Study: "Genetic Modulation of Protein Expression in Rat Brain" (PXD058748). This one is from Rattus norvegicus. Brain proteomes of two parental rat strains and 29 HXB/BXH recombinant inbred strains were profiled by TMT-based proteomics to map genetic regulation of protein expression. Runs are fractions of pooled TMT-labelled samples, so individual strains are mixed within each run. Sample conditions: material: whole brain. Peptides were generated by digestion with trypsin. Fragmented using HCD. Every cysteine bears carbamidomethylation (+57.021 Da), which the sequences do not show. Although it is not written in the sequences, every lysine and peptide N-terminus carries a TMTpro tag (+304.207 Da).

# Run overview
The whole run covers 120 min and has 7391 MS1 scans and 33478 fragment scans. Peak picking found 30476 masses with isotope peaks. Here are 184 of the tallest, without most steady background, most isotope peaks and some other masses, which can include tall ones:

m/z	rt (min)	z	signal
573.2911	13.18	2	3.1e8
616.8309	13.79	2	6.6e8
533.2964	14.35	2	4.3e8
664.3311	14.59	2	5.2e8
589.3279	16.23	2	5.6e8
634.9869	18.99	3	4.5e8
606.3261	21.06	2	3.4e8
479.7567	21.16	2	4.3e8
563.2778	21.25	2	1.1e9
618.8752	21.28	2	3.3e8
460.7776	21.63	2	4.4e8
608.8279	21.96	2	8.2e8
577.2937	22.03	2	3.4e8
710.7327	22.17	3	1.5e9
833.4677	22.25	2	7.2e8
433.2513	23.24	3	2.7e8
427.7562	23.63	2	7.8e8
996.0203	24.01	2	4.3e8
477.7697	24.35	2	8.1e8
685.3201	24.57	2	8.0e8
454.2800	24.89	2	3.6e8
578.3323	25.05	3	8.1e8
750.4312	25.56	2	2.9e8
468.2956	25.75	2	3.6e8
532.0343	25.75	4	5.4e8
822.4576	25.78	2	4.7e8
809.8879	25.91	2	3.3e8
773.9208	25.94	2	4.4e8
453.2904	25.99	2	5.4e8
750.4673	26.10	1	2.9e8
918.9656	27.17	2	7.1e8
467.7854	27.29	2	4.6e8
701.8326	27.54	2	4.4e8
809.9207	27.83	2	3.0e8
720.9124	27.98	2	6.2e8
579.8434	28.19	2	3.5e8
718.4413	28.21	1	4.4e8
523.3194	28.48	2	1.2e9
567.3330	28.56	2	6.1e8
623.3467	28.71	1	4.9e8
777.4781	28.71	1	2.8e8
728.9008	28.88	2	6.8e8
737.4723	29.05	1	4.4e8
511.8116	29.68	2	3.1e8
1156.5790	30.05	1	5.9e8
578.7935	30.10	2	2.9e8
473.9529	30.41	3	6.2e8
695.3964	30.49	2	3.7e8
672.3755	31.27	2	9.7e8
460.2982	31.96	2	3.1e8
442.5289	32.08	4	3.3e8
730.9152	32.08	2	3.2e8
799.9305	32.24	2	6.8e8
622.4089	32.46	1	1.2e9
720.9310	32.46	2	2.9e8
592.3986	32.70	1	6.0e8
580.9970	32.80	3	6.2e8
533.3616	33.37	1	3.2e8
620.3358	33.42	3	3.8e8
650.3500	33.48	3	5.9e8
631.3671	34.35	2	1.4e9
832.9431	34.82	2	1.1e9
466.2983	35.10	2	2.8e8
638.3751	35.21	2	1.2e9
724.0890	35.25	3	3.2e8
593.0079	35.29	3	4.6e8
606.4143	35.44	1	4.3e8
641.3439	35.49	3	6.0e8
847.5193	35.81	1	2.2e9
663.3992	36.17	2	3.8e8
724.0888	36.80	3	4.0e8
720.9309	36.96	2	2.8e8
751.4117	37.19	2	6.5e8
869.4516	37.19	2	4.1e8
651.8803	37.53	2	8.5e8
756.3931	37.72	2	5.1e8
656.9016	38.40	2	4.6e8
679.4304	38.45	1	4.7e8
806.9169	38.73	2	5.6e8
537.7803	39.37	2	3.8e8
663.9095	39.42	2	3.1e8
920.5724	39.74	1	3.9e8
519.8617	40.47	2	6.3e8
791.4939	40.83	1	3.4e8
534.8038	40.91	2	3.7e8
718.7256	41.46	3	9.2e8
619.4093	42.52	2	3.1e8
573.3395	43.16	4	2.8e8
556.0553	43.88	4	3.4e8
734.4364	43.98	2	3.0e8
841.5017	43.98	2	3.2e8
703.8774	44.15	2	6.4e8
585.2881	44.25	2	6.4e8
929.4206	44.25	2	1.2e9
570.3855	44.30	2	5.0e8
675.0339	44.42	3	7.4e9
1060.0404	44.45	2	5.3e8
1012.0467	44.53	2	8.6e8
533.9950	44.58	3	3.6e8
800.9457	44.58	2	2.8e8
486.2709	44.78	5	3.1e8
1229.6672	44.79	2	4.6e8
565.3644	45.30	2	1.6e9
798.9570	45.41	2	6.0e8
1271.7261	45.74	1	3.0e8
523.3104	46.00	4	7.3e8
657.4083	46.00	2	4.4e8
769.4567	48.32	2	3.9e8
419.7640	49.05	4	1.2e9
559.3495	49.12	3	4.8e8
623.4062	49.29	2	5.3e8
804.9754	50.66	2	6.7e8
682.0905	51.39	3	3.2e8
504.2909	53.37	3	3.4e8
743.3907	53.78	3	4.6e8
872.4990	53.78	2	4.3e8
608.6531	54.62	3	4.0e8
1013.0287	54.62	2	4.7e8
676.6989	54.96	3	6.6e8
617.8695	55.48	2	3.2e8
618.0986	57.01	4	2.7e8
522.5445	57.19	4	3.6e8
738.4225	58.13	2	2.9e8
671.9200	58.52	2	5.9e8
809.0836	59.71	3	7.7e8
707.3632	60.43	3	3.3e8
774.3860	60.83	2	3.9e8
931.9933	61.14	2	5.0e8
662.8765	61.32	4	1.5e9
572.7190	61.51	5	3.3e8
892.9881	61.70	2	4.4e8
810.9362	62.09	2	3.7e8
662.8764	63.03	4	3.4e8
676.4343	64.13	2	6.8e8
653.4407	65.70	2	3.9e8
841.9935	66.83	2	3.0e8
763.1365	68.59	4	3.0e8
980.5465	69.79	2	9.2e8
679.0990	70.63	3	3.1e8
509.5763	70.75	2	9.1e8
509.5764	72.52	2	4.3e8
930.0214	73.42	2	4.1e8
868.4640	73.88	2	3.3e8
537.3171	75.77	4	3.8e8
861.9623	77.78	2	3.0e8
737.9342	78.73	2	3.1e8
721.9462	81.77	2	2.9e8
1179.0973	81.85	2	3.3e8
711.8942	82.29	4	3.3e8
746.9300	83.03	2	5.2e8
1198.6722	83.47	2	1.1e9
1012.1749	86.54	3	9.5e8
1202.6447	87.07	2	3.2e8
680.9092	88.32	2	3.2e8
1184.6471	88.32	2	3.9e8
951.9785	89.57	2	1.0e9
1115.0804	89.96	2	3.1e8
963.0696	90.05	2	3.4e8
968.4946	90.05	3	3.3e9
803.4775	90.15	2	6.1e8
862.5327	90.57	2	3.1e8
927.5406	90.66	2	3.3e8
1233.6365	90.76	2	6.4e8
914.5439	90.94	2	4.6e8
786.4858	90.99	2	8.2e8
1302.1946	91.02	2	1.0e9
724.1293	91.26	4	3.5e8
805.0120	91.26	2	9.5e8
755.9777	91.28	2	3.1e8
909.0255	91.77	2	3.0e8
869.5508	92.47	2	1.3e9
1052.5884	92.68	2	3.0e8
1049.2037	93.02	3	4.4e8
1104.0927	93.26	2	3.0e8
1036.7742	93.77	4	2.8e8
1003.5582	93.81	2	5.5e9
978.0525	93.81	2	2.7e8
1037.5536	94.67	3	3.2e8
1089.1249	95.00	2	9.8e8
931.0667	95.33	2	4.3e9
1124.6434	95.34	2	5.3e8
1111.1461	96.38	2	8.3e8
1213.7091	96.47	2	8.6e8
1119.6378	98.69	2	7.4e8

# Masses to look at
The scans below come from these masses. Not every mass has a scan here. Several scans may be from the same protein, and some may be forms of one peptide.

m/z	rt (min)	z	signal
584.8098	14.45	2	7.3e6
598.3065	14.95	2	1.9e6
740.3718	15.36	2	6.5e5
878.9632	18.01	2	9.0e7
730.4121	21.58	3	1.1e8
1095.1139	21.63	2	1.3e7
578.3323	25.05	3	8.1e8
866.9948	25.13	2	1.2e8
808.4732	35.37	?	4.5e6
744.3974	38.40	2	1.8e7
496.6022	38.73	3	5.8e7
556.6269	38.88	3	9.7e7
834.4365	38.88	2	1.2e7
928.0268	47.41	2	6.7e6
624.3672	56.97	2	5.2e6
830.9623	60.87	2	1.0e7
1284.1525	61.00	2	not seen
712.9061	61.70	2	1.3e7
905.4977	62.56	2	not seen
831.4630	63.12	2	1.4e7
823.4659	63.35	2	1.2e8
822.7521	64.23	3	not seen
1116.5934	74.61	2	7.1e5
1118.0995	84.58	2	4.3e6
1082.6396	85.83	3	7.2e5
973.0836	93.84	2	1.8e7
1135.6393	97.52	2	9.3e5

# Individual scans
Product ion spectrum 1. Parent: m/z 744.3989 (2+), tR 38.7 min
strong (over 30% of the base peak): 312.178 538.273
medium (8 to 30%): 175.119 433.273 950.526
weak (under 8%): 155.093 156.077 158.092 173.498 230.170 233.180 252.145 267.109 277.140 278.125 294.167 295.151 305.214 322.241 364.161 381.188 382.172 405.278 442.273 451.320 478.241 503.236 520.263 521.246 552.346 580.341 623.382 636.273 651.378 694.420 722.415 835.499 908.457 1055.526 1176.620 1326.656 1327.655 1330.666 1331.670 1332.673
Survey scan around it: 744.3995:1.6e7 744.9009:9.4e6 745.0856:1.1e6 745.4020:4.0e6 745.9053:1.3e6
Labelled peaks: y1 at 175.119, y2 at 312.178, y4 at 538.273, y8 at 908.457, y9 at 1055.526, b1 at 433.273, b2 at 580.341, b3 at 651.378, b4 at 722.415, b5 at 835.499, b6 at 950.526, b8 at 1176.620, y1-NH3 at 158.092, y2-H2O at 294.167, y2-NH3 at 295.151, y4-H2O at 520.263, y4-NH3 at 521.246, y5-NH3 at 636.273, a1 at 405.278, a2 at 552.346, a3 at 623.382, a4 at 694.420, EH internal at 267.109, PEH internal at 364.161, intact tag at 305.214
ID: QFAALDPEHR
How sure: very strong, 99%

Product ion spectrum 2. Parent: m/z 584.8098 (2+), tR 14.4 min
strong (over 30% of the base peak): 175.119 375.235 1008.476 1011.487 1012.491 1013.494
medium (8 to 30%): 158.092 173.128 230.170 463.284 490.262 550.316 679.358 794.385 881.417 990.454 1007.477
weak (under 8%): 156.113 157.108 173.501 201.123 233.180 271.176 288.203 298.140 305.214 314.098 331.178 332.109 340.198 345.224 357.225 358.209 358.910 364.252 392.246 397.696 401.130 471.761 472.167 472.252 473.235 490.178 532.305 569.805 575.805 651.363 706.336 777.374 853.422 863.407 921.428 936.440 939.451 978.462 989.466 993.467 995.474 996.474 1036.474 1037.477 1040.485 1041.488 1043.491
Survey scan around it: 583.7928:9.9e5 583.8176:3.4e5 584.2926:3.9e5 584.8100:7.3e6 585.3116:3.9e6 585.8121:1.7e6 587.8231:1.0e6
Labelled peaks: y1 at 175.119, y2 at 288.203, y3 at 375.235, y4 at 490.262, y6 at 706.336, y7 at 777.374, b1 at 392.246, b2 at 463.284, b3 at 550.316, b4 at 679.358, b5 at 794.385, b6 at 881.417, y1-H2O at 157.108, y1-NH3 at 158.092, y2-NH3 at 271.176, y3-H2O at 357.225, y3-NH3 at 358.209, y4-H2O at 472.252, y4-NH3 at 473.235, b3-H2O at 532.305, b6-H2O at 863.407, a1 at 364.252, a4 at 651.363, a6 at 853.422, precursor-H2O^2+ at 575.805, SI-CO internal at 173.128, SI internal at 201.123, SED-H2O internal at 314.098, SED internal at 332.109, intact tag at 305.214
ID: SASEDSIR
How sure: very strong, 99%

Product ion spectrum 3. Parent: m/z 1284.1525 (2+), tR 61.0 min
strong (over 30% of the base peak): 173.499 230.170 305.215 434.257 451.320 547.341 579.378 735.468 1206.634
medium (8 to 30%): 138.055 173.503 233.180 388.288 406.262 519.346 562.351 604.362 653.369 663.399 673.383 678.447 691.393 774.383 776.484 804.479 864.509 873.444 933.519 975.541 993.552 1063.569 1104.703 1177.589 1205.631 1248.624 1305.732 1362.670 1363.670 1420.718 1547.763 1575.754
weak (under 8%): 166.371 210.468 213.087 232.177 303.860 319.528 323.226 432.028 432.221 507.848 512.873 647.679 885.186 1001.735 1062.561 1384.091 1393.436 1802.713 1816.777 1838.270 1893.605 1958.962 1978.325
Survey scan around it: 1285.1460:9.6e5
Labelled peaks: y1 at 451.320, y2 at 579.378, y3 at 678.447, y4 at 735.468, y5 at 864.509, y6 at 993.552, y8 at 1205.631, b1 at 434.257, b2 at 547.341, b3 at 604.362, b4 at 691.393, b5 at 804.479, b6 at 933.519, b7 at 1062.561, b8 at 1177.589, b9 at 1248.624, b10 at 1362.670, y2-NH3 at 562.351, y6-H2O at 975.541, b4-H2O at 673.383, a1 at 406.262, a2 at 519.346, a4 at 663.399, a5 at 776.484, PD internal at 213.087, intact tag at 305.215
ID: ELGSLEEDANPDEEGVQK
How sure: very strong, 99%

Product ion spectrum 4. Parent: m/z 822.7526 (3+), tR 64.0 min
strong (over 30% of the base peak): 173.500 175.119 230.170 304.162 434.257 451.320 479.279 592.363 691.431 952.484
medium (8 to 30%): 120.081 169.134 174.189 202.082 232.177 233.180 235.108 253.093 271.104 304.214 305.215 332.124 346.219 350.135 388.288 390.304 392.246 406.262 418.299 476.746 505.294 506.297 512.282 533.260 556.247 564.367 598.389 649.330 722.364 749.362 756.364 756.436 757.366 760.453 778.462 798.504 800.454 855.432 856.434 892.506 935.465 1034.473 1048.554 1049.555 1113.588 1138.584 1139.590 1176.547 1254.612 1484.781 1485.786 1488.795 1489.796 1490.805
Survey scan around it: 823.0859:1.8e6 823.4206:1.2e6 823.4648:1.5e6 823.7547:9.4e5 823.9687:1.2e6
Labelled peaks: y1 at 175.119, y2 at 304.162, y4 at 556.247, y6 at 756.364, y7 at 855.432, y8 at 952.484, y8^2+ at 476.746, y10 at 1138.584, b1 at 392.246, b2 at 479.279, b3 at 592.363, b4 at 691.431, b5 at 778.462, b6 at 892.506, y8-NH3 at 935.465, b5-H2O at 760.453, b8-H2O at 1048.554, a3 at 564.367, SN internal at 202.082, SF internal at 235.108, HD internal at 253.093, SFD-H2O internal at 332.124, SFD internal at 350.135, PVSLHD internal at 649.330, imm(F) at 120.081, intact tag at 305.215, y7 isotope at 856.434, b8-H2O isotope at 1049.555, y10 isotope at 1139.590
ID: SSIVSNSSFDSVPVSLHDER
How sure: very strong, 99%

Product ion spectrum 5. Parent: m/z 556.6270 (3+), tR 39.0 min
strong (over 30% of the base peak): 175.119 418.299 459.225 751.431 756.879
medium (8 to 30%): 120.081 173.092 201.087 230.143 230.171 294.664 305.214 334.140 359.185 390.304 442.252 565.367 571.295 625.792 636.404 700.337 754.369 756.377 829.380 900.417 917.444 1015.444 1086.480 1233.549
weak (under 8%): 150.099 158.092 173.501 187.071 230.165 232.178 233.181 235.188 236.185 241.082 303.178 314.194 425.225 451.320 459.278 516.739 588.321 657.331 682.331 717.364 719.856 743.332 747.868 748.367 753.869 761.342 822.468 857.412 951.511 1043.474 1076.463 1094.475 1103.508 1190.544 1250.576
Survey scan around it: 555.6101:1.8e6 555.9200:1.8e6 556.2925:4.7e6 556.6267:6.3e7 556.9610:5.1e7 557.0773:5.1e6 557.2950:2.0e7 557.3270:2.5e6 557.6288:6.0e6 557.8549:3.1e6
Labelled peaks: y1 at 175.119, y3 at 459.278, y3^2+ at 230.143, y4 at 588.321, y4^2+ at 294.664, y5 at 717.364, y5^2+ at 359.185, y7 at 917.444, y7^2+ at 459.225, y8^2+ at 516.739, y9 at 1103.508, y10 at 1250.576, y10^2+ at 625.792, b1 at 418.299, b2 at 565.367, b3 at 636.404, b4 at 751.431, b5 at 822.468, b6 at 951.511, y1-NH3 at 158.092, y2-NH3 at 314.194, y3-NH3 at 442.252, y4-NH3 at 571.295, y5-NH3 at 700.337, y6-NH3 at 829.380, y7-NH3 at 900.417, y8-NH3 at 1015.444, y9-NH3 at 1086.480, y10-NH3 at 1233.549, a1 at 390.304, AE-CO internal at 173.092, AD internal at 187.071, AE internal at 201.087, FAD internal at 334.140, imm(F) at 120.081, intact tag at 305.214
ID: LFADAEEEQRR
How sure: very strong, 99%

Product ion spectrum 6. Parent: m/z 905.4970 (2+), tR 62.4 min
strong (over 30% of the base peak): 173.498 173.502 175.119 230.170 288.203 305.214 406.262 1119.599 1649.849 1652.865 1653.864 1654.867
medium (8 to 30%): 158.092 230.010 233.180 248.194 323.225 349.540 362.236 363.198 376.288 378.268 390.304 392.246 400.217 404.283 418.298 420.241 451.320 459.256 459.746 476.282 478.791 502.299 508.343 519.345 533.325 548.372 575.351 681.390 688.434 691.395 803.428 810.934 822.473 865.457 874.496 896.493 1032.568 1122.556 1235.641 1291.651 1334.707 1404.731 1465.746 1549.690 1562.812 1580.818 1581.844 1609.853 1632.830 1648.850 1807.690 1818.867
Labelled peaks: y1 at 175.119, y3 at 363.198, y4 at 476.282, y5 at 575.351, y6 at 688.434, y8 at 874.496, y10 at 1032.568, y11 at 1119.599, y13 at 1291.651, y14 at 1404.731, b1 at 406.262, b2 at 519.345, b4 at 691.395, b6 at 865.457, b9 at 1122.556, b10 at 1235.641, b11 at 1334.707, y1-NH3 at 158.092, y4-NH3 at 459.256, a1 at 378.268, a3 at 548.372, precursor-H2O^2+ at 896.493, intact tag at 305.214
ID: TLGDSSAGELVLSTR
How sure: very strong, 99%

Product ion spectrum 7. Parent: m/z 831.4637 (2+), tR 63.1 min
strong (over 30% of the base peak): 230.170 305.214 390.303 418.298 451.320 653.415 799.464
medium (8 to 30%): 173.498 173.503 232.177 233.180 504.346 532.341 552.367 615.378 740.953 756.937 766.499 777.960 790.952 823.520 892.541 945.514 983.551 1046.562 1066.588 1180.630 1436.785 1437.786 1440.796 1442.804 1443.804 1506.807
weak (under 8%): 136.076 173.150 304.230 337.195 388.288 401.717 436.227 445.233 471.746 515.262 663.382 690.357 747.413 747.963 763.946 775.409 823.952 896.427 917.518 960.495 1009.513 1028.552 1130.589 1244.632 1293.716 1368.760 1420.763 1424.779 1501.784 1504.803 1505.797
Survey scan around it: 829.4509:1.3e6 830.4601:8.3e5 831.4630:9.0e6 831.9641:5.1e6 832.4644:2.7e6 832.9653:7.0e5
Labelled peaks: y1 at 451.320, y2 at 552.367, y3 at 653.415, y4 at 766.499, y5 at 823.520, y6 at 983.551, y7 at 1130.589, y8 at 1244.632, b1 at 418.298, b2 at 532.341, b5 at 896.427, b6 at 1009.513, y7-CH4SO at 1066.588, y8-CH4SO at 1180.630, b3-CH4SO at 615.378, b4-CH4SO at 775.409, b6-CH4SO at 945.514, b7-CH4SO at 1046.562, a1 at 390.303, a2 at 504.346, precursor-CH4SO^2+ at 799.464, intact tag at 305.214
ID: INM[+15.9949]CGLTTK
How sure: very strong, 99%

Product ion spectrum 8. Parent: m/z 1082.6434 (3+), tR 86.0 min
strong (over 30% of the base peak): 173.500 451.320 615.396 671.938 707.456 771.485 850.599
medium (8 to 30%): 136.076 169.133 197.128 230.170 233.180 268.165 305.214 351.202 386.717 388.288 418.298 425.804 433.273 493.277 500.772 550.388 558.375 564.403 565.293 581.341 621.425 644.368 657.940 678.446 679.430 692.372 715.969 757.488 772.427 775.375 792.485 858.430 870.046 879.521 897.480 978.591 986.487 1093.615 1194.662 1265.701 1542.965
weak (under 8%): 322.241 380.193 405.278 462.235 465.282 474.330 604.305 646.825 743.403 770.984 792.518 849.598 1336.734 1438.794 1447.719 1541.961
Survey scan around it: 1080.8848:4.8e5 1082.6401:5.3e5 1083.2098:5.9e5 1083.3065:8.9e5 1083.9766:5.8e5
Labelled peaks: y1 at 451.320, y2 at 550.388, y3 at 621.425, y4 at 678.446, y5 at 792.485, y6 at 879.521, y7 at 978.591, y8 at 1093.615, y9 at 1194.662, y10 at 1265.701, y11 at 1336.734, b1 at 418.298, b2 at 850.599, b2^2+ at 425.804, b3^2+ at 474.330, b5^2+ at 558.375, b6^2+ at 615.396, b7^2+ at 671.938, b8^2+ at 707.456, b9 at 1541.961, b9^2+ at 771.485, PV-CO internal at 169.133, PV internal at 197.128, PVA internal at 268.165, PPAN internal at 380.193, PPANI internal at 493.277, intact tag at 305.214, b9 isotope at 1542.965
ID: LKPPANIAQPVATAATDVSNGAVK
How sure: very strong, 99%

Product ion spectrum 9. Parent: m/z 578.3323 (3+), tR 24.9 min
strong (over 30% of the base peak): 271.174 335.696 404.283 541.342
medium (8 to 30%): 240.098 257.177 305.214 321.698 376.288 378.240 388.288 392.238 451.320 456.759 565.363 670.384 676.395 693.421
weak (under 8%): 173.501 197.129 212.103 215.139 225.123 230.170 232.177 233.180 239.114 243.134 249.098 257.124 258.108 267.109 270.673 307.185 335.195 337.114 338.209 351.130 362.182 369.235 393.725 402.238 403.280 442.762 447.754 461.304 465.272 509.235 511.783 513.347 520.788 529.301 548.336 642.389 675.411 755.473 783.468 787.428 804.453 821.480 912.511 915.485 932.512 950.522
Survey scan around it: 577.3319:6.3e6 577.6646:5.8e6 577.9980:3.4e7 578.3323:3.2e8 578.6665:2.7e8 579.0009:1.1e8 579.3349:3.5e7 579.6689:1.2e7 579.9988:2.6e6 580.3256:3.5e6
Labelled peaks: y1 at 451.320, y2 at 565.363, y3 at 693.421, y4 at 821.480, y5 at 950.522, b1 at 404.283, b2 at 541.342, b2^2+ at 271.174, b3 at 670.384, b3^2+ at 335.696, b4 at 783.468, b4^2+ at 392.238, b5 at 912.511, b5^2+ at 456.759, b6^2+ at 520.788, y2-NH3 at 548.336, y3-H2O at 675.411, y3-NH3 at 676.395, y4-NH3 at 804.453, y5-H2O at 932.512, b5-H2O^2+ at 447.754, b6-H2O^2+ at 511.783, a1 at 376.288, a2 at 513.347, a3 at 642.389, a4 at 755.473, EL-CO internal at 215.139, EL-H2O internal at 225.123, HE-CO internal at 239.114, EQ-H2O internal at 240.098, EL internal at 243.134, HE-H2O internal at 249.098, QQ internal at 257.124, EQ internal at 258.108, HE internal at 267.109, HELE internal at 509.235, intact tag at 305.214
ID: VHELEQQNK
How sure: very strong, 99%

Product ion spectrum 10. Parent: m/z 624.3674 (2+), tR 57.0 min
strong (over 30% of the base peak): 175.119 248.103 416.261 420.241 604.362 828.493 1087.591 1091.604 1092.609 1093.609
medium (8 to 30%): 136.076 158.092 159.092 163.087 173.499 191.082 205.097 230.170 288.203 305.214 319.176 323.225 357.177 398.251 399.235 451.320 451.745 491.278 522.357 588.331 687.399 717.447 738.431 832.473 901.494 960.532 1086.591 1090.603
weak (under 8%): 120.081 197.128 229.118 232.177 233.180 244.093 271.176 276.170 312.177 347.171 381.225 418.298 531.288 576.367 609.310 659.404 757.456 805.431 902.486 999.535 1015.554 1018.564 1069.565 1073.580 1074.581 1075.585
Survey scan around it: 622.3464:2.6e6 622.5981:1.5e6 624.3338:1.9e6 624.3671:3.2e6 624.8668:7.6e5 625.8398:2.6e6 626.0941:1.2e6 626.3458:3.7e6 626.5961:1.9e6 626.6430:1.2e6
Labelled peaks: y1 at 175.119, y2 at 288.203, y3 at 416.261, y4 at 531.288, y6 at 757.456, y7 at 828.493, b1 at 420.241, b2 at 491.278, b3 at 604.362, b4 at 717.447, b5 at 832.473, b6 at 960.532, y1-NH3 at 158.092, y2-NH3 at 271.176, y3-H2O at 398.251, y3-NH3 at 399.235, a3 at 576.367, LD internal at 229.118, DQ internal at 244.093, LDQ internal at 357.177, intact tag at 305.214
ID: DALLDQIR
How sure: very strong, 99%

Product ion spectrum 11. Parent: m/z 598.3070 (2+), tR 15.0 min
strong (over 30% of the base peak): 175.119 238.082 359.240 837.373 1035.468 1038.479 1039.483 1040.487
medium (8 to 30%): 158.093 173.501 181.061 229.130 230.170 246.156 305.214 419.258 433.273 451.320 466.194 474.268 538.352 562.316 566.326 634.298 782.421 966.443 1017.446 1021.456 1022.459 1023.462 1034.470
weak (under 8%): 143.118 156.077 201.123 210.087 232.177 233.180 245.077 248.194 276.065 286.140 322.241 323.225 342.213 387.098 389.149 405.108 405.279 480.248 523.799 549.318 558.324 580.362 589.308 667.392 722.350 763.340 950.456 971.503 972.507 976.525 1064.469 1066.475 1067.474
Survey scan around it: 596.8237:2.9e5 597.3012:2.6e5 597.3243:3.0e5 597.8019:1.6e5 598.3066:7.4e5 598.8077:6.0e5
Labelled peaks: y1 at 175.119, y2 at 246.156, y3 at 359.240, y4 at 474.268, y5 at 634.298, y6 at 763.340, b1 at 433.273, b2 at 562.316, b3 at 722.350, b4 at 837.373, b5 at 950.456, y1-NH3 at 158.093, y2-NH3 at 229.130, y3-NH3 at 342.213, a1 at 405.279, precursor-H2O^2+ at 589.308, ECD-H2O internal at 387.098, CDI internal at 389.149, ECD internal at 405.108, intact tag at 305.214
ID: QECDIAR
How sure: very strong, 99%

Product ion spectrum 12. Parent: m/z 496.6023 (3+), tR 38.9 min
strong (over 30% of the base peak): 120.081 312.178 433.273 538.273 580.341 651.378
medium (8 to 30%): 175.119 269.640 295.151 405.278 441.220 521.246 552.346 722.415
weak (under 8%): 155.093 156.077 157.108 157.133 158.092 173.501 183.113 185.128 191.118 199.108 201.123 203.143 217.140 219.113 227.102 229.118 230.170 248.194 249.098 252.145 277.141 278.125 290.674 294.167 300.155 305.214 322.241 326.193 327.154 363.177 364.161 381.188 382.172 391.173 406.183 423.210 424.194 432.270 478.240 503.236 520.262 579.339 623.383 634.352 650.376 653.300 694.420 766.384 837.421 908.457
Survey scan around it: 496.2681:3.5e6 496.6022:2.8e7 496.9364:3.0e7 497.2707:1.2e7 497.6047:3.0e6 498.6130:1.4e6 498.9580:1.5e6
The same neutral mass as scan 1, in a different charge state and at about the same time. The peaks in common include scan 1's b1, b2, b3, b4, y1, y2, y4 and y8.
Labelled peaks: y1 at 175.119, y2 at 312.178, y3 at 441.220, y4 at 538.273, y4^2+ at 269.640, y5 at 653.300, y5^2+ at 327.154, y6 at 766.384, y7 at 837.421, y8 at 908.457, b1 at 433.273, b2 at 580.341, b3 at 651.378, b4 at 722.415, y1-H2O at 157.108, y1-NH3 at 158.092, y2-H2O at 294.167, y2-NH3 at 295.151, y3-H2O at 423.210, y3-NH3 at 424.194, y4-H2O at 520.262, y4-NH3 at 521.246, b3-NH3 at 634.352, a1 at 405.278, a2 at 552.346, a3 at 623.383, a4 at 694.420, AL-CO internal at 157.133, AL internal at 185.128, FA-CO internal at 191.118, PE-CO internal at 199.108, LD-CO internal at 201.123, FA internal at 219.113, PE internal at 227.102, LD internal at 229.118, ALD internal at 300.155, PEH internal at 364.161, imm(F) at 120.081, intact tag at 305.214
ID: QFAALDPEHR
How sure: very strong, 99%

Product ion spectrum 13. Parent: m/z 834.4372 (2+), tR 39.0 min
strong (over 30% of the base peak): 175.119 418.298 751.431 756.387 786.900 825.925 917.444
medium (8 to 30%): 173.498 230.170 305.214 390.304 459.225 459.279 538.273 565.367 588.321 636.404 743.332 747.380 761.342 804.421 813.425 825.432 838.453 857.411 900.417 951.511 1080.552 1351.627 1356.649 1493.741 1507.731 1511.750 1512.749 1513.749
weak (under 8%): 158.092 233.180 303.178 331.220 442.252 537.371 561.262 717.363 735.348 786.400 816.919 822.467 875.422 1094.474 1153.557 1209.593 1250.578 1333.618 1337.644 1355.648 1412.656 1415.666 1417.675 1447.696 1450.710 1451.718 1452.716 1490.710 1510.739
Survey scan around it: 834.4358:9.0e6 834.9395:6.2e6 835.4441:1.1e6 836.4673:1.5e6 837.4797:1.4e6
The same neutral mass as scan 5, at another charge and at about the same time. Recurring here: that scan's b6, y1, y3, y4, y5, y7, y7^2+ and y10.
Labelled peaks: y1 at 175.119, y2 at 331.220, y3 at 459.279, y4 at 588.321, y5 at 717.363, y7 at 917.444, y7^2+ at 459.225, y10 at 1250.578, b1 at 418.298, b2 at 565.367, b3 at 636.404, b4 at 751.431, b5 at 822.467, b6 at 951.511, b7 at 1080.552, b8 at 1209.593, b9 at 1337.644, b10^2+ at 747.380, y1-NH3 at 158.092, y3-NH3 at 442.252, y7-NH3 at 900.417, a1 at 390.304, a2 at 537.371, precursor-H2O^2+ at 825.432, precursor-NH3^2+ at 825.925, intact tag at 305.214
ID: LFADAEEEQRR
How sure: very strong, 99%

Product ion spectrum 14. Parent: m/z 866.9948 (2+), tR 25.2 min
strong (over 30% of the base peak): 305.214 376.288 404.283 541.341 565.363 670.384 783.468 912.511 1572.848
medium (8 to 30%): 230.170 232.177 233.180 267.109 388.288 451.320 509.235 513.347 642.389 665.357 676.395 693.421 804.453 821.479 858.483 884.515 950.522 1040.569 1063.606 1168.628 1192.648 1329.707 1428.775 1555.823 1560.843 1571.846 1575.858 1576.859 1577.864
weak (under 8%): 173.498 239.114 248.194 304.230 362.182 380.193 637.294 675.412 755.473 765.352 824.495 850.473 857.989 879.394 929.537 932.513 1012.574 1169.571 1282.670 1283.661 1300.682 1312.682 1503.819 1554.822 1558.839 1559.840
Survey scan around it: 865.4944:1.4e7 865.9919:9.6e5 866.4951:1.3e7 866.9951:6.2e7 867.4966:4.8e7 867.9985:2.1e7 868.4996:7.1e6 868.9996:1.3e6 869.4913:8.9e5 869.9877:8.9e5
The same neutral mass as scan 9, in a different charge state and at about the same time. The peaks in common include that scan's b3, b4, b5, y1, y2, y3, y4 and y5.
Labelled peaks: y1 at 451.320, y2 at 565.363, y3 at 693.421, y4 at 821.479, y5 at 950.522, y6 at 1063.606, y7 at 1192.648, y8 at 1329.707, y8^2+ at 665.357, b1 at 404.283, b2 at 541.341, b3 at 670.384, b4 at 783.468, b5 at 912.511, b6 at 1040.569, b7 at 1168.628, b8 at 1282.670, y3-H2O at 675.412, y3-NH3 at 676.395, y4-NH3 at 804.453, y5-H2O at 932.513, y8-NH3 at 1312.682, a1 at 376.288, a2 at 513.347, a3 at 642.389, a4 at 755.473, a5 at 884.515, a6 at 1012.574, precursor-H2O^2+ at 857.989, precursor-NH3^2+ at 858.483, HE-CO internal at 239.114, HE internal at 267.109, HEL-H2O internal at 362.182, HEL internal at 380.193, HELE internal at 509.235, intact tag at 305.214
ID: VHELEQQNK
How sure: very strong, 99%

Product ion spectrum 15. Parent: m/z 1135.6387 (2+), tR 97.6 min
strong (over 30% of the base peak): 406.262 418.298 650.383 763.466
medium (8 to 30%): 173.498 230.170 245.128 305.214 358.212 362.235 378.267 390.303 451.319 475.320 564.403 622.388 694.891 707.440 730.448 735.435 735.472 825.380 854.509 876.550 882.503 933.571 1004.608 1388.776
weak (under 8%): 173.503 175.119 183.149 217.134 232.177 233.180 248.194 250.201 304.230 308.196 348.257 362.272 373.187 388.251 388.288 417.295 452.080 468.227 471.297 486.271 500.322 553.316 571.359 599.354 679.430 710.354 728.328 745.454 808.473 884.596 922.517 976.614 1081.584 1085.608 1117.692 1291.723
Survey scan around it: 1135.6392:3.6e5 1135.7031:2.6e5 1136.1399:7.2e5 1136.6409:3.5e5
Labelled peaks: y1 at 451.319, y2 at 564.403, y3 at 679.430, y4 at 808.473, y6 at 1081.584, y8 at 1291.723, y9 at 1388.776, y9^2+ at 694.891, b1 at 418.298, b2 at 475.320, b4 at 735.435, b5 at 882.503, a1 at 390.303, a4 at 707.440, a5 at 854.509, PPL internal at 308.196, PPLC internal at 468.227, PPLCLE internal at 710.354, PLCLED internal at 728.328, intact tag at 305.214
ID: IGPYFPPLCLEDLK
How sure: very strong, 99%

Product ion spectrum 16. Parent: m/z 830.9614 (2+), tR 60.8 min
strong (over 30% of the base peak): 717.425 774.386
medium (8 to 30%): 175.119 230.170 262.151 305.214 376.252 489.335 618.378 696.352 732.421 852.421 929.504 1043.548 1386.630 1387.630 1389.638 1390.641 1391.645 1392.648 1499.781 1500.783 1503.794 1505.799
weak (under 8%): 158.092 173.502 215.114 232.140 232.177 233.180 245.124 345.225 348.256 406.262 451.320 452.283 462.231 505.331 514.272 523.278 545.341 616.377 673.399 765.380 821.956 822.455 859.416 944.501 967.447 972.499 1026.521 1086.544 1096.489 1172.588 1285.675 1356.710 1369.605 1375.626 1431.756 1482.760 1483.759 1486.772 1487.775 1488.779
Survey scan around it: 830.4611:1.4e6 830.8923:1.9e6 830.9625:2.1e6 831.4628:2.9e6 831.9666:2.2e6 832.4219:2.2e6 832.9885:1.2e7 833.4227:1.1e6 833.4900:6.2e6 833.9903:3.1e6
Labelled peaks: y1 at 175.119, y2 at 232.140, y3 at 345.225, y5 at 545.341, y6 at 616.377, y7 at 717.425, y9 at 929.504, y10 at 1043.548, y11 at 1172.588, y12 at 1285.675, b1 at 376.252, b2 at 489.335, b3 at 618.378, b4 at 732.421, b6 at 944.501, y1-NH3 at 158.092, y2-NH3 at 215.114, y10-NH3 at 1026.521, a1 at 348.256, precursor-H2O^2+ at 821.956, precursor-NH3^2+ at 822.455, intact tag at 305.214
ID: ALENPDTASLLGR
How sure: very strong, 99%

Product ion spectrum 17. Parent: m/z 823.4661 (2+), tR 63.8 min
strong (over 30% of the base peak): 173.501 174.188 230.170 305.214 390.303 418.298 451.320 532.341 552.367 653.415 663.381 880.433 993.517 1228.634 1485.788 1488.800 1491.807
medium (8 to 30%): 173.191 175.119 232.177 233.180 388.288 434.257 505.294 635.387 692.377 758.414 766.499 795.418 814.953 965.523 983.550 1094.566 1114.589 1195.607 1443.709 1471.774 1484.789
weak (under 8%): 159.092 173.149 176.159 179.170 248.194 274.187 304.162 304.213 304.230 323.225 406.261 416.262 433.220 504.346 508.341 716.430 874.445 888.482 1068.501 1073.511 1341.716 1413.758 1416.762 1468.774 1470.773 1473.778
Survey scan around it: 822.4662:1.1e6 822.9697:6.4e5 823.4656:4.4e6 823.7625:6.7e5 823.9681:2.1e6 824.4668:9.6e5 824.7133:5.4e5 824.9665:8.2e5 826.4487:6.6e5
Relative to scan 7, this peptide measures about 16.00 Da lighter. The peaks in common include scan 7's b1, b2, y1, y2, y3, y4 and y6. Moved by the same mass: that scan's b5 to 880.433, b6 to 993.517, y7 to 1114.589, y8 to 1228.634.
Labelled peaks: y1 at 451.320, y2 at 552.367, y3 at 653.415, y4 at 766.499, y6 at 983.550, y7 at 1114.589, y8 at 1228.634, b1 at 418.298, b2 at 532.341, b3 at 663.381, b5 at 880.433, b6 at 993.517, b7 at 1094.566, b8 at 1195.607, a1 at 390.303, a2 at 504.346, a3 at 635.387, a6 at 965.523, precursor-NH3^2+ at 814.953, intact tag at 305.214
ID: INMCGLTTK
How sure: very strong, 99%

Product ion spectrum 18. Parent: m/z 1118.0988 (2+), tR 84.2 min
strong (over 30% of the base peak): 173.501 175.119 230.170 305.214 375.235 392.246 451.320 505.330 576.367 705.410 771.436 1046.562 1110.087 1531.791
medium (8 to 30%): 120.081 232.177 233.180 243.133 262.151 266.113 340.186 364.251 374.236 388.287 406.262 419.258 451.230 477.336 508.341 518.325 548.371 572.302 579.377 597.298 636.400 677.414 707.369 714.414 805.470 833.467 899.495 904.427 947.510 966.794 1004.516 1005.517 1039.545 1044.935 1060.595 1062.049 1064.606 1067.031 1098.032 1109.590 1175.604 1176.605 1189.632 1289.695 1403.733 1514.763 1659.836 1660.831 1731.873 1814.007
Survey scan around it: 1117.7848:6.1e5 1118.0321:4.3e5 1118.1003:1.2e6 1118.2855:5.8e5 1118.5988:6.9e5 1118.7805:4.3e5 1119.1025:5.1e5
Labelled peaks: y1 at 175.119, y2 at 262.151, y3 at 375.235, y6 at 714.414, y7 at 771.436, y8 at 899.495, y9 at 1046.562, y10 at 1175.604, y14 at 1659.836, b1 at 392.246, b2 at 505.330, b3 at 576.367, b4 at 705.410, b5 at 833.467, b6 at 947.510, b7 at 1060.595, b8 at 1189.632, a1 at 364.251, a2 at 477.336, a3 at 548.371, a4 at 677.414, a5 at 805.470, precursor-NH3^2+ at 1109.590, LE internal at 243.133, PLE internal at 340.186, imm(F) at 120.081, intact tag at 305.214, precursor-NH3^2+ isotope at 1110.087, y14 isotope at 1660.831
ID: SLAEQNLEFQGPLEISR
How sure: very strong, 99%

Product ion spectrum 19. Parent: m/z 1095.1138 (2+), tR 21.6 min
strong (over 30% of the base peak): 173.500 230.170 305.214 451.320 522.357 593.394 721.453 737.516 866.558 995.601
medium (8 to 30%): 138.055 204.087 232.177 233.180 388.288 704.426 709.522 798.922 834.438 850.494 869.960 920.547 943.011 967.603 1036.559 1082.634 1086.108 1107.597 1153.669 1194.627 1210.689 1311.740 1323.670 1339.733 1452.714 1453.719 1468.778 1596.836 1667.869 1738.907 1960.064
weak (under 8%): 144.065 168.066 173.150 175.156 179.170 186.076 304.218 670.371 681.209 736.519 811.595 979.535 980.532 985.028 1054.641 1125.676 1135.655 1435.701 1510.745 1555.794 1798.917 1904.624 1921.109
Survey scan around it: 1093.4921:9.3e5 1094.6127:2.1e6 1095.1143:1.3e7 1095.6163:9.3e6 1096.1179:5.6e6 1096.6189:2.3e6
Labelled peaks: y1 at 451.320, y2 at 522.357, y3 at 593.394, y4 at 721.453, y5 at 850.494, y6 at 979.535, y7 at 1036.559, y8 at 1107.597, y9 at 1194.627, y10 at 1323.670, y11 at 1452.714, b1 at 737.516, b2 at 866.558, b3 at 995.601, b4 at 1082.634, b5 at 1153.669, b6 at 1210.689, b7 at 1339.733, b7^2+ at 670.371, b8 at 1468.778, b9 at 1596.836, b9^2+ at 798.922, b10 at 1667.869, b10^2+ at 834.438, b11 at 1738.907, b11^2+ at 869.960, y4-NH3 at 704.426, b5-H2O at 1135.655, a1 at 709.522, a3 at 967.603, a4 at 1054.641, a5 at 1125.676, a7 at 1311.740, precursor-H2O^2+ at 1086.108, intact tag at 305.214, y6 isotope at 980.532, y11 isotope at 1453.719
ID: KEESAGEEQAAK
How sure: very strong, 99%

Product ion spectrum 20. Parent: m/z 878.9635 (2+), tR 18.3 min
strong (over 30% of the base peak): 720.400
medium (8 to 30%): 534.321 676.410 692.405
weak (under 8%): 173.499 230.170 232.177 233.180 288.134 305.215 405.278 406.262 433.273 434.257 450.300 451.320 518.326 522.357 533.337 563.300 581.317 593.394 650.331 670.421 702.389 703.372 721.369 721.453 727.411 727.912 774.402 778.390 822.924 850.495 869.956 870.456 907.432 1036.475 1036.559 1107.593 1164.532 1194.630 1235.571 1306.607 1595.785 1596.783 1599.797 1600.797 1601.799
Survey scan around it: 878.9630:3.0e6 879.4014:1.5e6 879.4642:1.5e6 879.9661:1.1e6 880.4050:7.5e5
Compared with scan 19, this peptide measures about 432.30 Da lighter. Shared peaks include that scan's y1, y2, y3, y4, y5, y7, y8 and y9. Shifted by that mass: scan 19's b2 to 434.257 (b1 here), b3 to 563.300 (b2 here), b4 to 650.331 (b3 here), b5 to 721.369 (b4 here), b6 to 778.390 (b5 here).
Labelled peaks: y1 at 451.320, y2 at 522.357, y3 at 593.394, y4 at 721.453, y5 at 850.495, y7 at 1036.559, y8 at 1107.593, y9 at 1194.630, b1 at 434.257, b2 at 563.300, b3 at 650.331, b4 at 721.369, b5 at 778.390, b6 at 907.432, b7 at 1036.475, b8 at 1164.532, b9 at 1235.571, b10 at 1306.607, a1 at 406.262, precursor-H2O^2+ at 869.956, precursor-NH3^2+ at 870.456, intact tag at 305.215
ID: EESAGEEQAAK
How sure: very strong, 99%

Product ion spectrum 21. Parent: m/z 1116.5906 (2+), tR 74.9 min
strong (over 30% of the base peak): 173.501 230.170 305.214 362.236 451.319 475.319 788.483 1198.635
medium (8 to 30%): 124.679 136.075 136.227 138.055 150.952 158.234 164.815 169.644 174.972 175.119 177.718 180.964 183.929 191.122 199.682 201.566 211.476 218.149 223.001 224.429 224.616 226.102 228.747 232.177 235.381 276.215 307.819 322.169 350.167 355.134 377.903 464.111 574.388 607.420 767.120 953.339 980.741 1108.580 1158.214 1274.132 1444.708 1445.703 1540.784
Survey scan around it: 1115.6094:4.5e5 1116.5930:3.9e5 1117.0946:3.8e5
Labelled peaks: y1 at 451.319, y2 at 607.420, y7 at 1198.635, y9 at 1444.708, b1 at 362.236, b2 at 475.319, b3 at 574.388, b5 at 788.483, intact tag at 305.214, y9 isotope at 1445.703
ID: GLVVDMDGFEEERK
How sure: very strong, 99%

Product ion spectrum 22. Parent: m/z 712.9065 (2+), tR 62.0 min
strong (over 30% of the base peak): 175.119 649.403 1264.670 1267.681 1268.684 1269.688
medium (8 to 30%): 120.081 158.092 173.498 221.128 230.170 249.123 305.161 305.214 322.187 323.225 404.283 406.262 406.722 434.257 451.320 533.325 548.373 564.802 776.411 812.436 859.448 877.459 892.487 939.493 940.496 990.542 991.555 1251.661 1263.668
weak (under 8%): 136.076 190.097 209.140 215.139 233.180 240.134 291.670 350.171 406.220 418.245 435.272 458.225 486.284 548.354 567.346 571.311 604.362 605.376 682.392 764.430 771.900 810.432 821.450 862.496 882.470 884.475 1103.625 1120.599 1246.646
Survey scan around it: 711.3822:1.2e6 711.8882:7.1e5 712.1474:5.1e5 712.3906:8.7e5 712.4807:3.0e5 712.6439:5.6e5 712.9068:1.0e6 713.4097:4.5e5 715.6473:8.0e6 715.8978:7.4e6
Labelled peaks: y1 at 175.119, y2 at 322.187, y3 at 435.272, y4 at 548.354, y5 at 649.403, y6 at 764.430, y7 at 821.450, y8 at 892.487, y9 at 991.555, b1 at 434.257, b2 at 533.325, b3 at 604.362, b5 at 776.411, b6 at 877.459, b7 at 990.542, b8 at 1103.625, y1-NH3 at 158.092, y2-NH3 at 305.161, y3-NH3 at 418.245, b6-H2O at 859.448, a1 at 406.262, TI internal at 215.139, imm(F) at 120.081, intact tag at 305.214
ID: EVAGDTIIFR
How sure: very strong, 99%

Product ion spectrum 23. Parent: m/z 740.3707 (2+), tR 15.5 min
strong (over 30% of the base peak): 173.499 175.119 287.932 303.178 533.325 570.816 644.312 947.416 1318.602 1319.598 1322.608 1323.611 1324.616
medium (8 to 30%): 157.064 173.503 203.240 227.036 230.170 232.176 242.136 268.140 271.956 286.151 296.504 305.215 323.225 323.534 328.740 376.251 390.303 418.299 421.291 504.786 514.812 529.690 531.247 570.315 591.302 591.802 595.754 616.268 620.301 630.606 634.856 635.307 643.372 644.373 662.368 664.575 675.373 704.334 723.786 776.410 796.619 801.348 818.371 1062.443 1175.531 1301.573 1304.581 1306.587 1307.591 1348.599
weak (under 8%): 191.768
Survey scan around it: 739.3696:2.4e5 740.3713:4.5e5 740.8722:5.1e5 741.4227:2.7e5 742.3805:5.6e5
Labelled peaks: y1 at 175.119, y2 at 303.178, y6 at 704.334, y7 at 818.371, y8 at 947.416, y9 at 1062.443, b1 at 418.299, b2 at 533.325, b3 at 662.368, b4 at 776.410, y2-NH3 at 286.151, y5-NH3 at 616.268, y7-NH3 at 801.348, a1 at 390.303, intact tag at 305.215
ID: IDENANSEQR
How sure: very strong, 99%

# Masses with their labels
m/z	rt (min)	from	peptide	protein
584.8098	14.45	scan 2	SASEDSIR	Scn2a
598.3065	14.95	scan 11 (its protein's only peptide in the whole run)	QECDIAR	Jph1 (rests on one peptide)
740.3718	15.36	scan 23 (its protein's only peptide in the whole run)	IDENANSEQR	Ep400 (rests on one peptide)
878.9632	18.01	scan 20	EESAGEEQAAK	Nefl
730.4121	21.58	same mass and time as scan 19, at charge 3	KEESAGEEQAAK	Nefl
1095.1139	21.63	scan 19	KEESAGEEQAAK	Nefl
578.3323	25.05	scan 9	VHELEQQNK	Nefl
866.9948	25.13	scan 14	VHELEQQNK	Nefl
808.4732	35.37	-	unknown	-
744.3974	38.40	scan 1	QFAALDPEHR	Phf24
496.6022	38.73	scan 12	QFAALDPEHR	Phf24
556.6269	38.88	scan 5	LFADAEEEQRR	Nsf
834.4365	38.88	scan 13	LFADAEEEQRR	Nsf
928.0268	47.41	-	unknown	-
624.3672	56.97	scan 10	DALLDQIR	Wasl
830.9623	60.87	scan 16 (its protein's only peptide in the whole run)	ALENPDTASLLGR	Ptpn23 (rests on one peptide)
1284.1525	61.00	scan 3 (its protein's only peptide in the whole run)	ELGSLEEDANPDEEGVQK	Cnpy3 (rests on one peptide)
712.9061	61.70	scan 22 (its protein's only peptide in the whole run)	EVAGDTIIFR	Nfasc (rests on one peptide)
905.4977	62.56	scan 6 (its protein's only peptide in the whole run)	TLGDSSAGELVLSTR	Pdgfrb (rests on one peptide)
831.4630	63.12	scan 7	INM[+15.9949]CGLTTK	Got1
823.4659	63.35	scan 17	INMCGLTTK	Got1
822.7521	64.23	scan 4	SSIVSNSSFDSVPVSLHDER	Rapgef2
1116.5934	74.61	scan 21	GLVVDMDGFEEERK	Aars1
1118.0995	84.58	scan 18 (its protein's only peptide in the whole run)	SLAEQNLEFQGPLEISR	Vps37c (rests on one peptide)
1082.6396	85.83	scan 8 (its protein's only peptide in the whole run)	LKPPANIAQPVATAATDVSNGAVK	Sbno1 (rests on one peptide)
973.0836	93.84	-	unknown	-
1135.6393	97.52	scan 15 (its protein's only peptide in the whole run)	IGPYFPPLCLEDLK	Lipase maturation factor (A6HD36) (rests on one peptide)

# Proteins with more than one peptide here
- Scans 9, 14, 19 and 20: 3 peptides of Neurofilament light polypeptide (Nefl, P19527). These scans cover residues 108-116 and 528-539 of its 542 residues.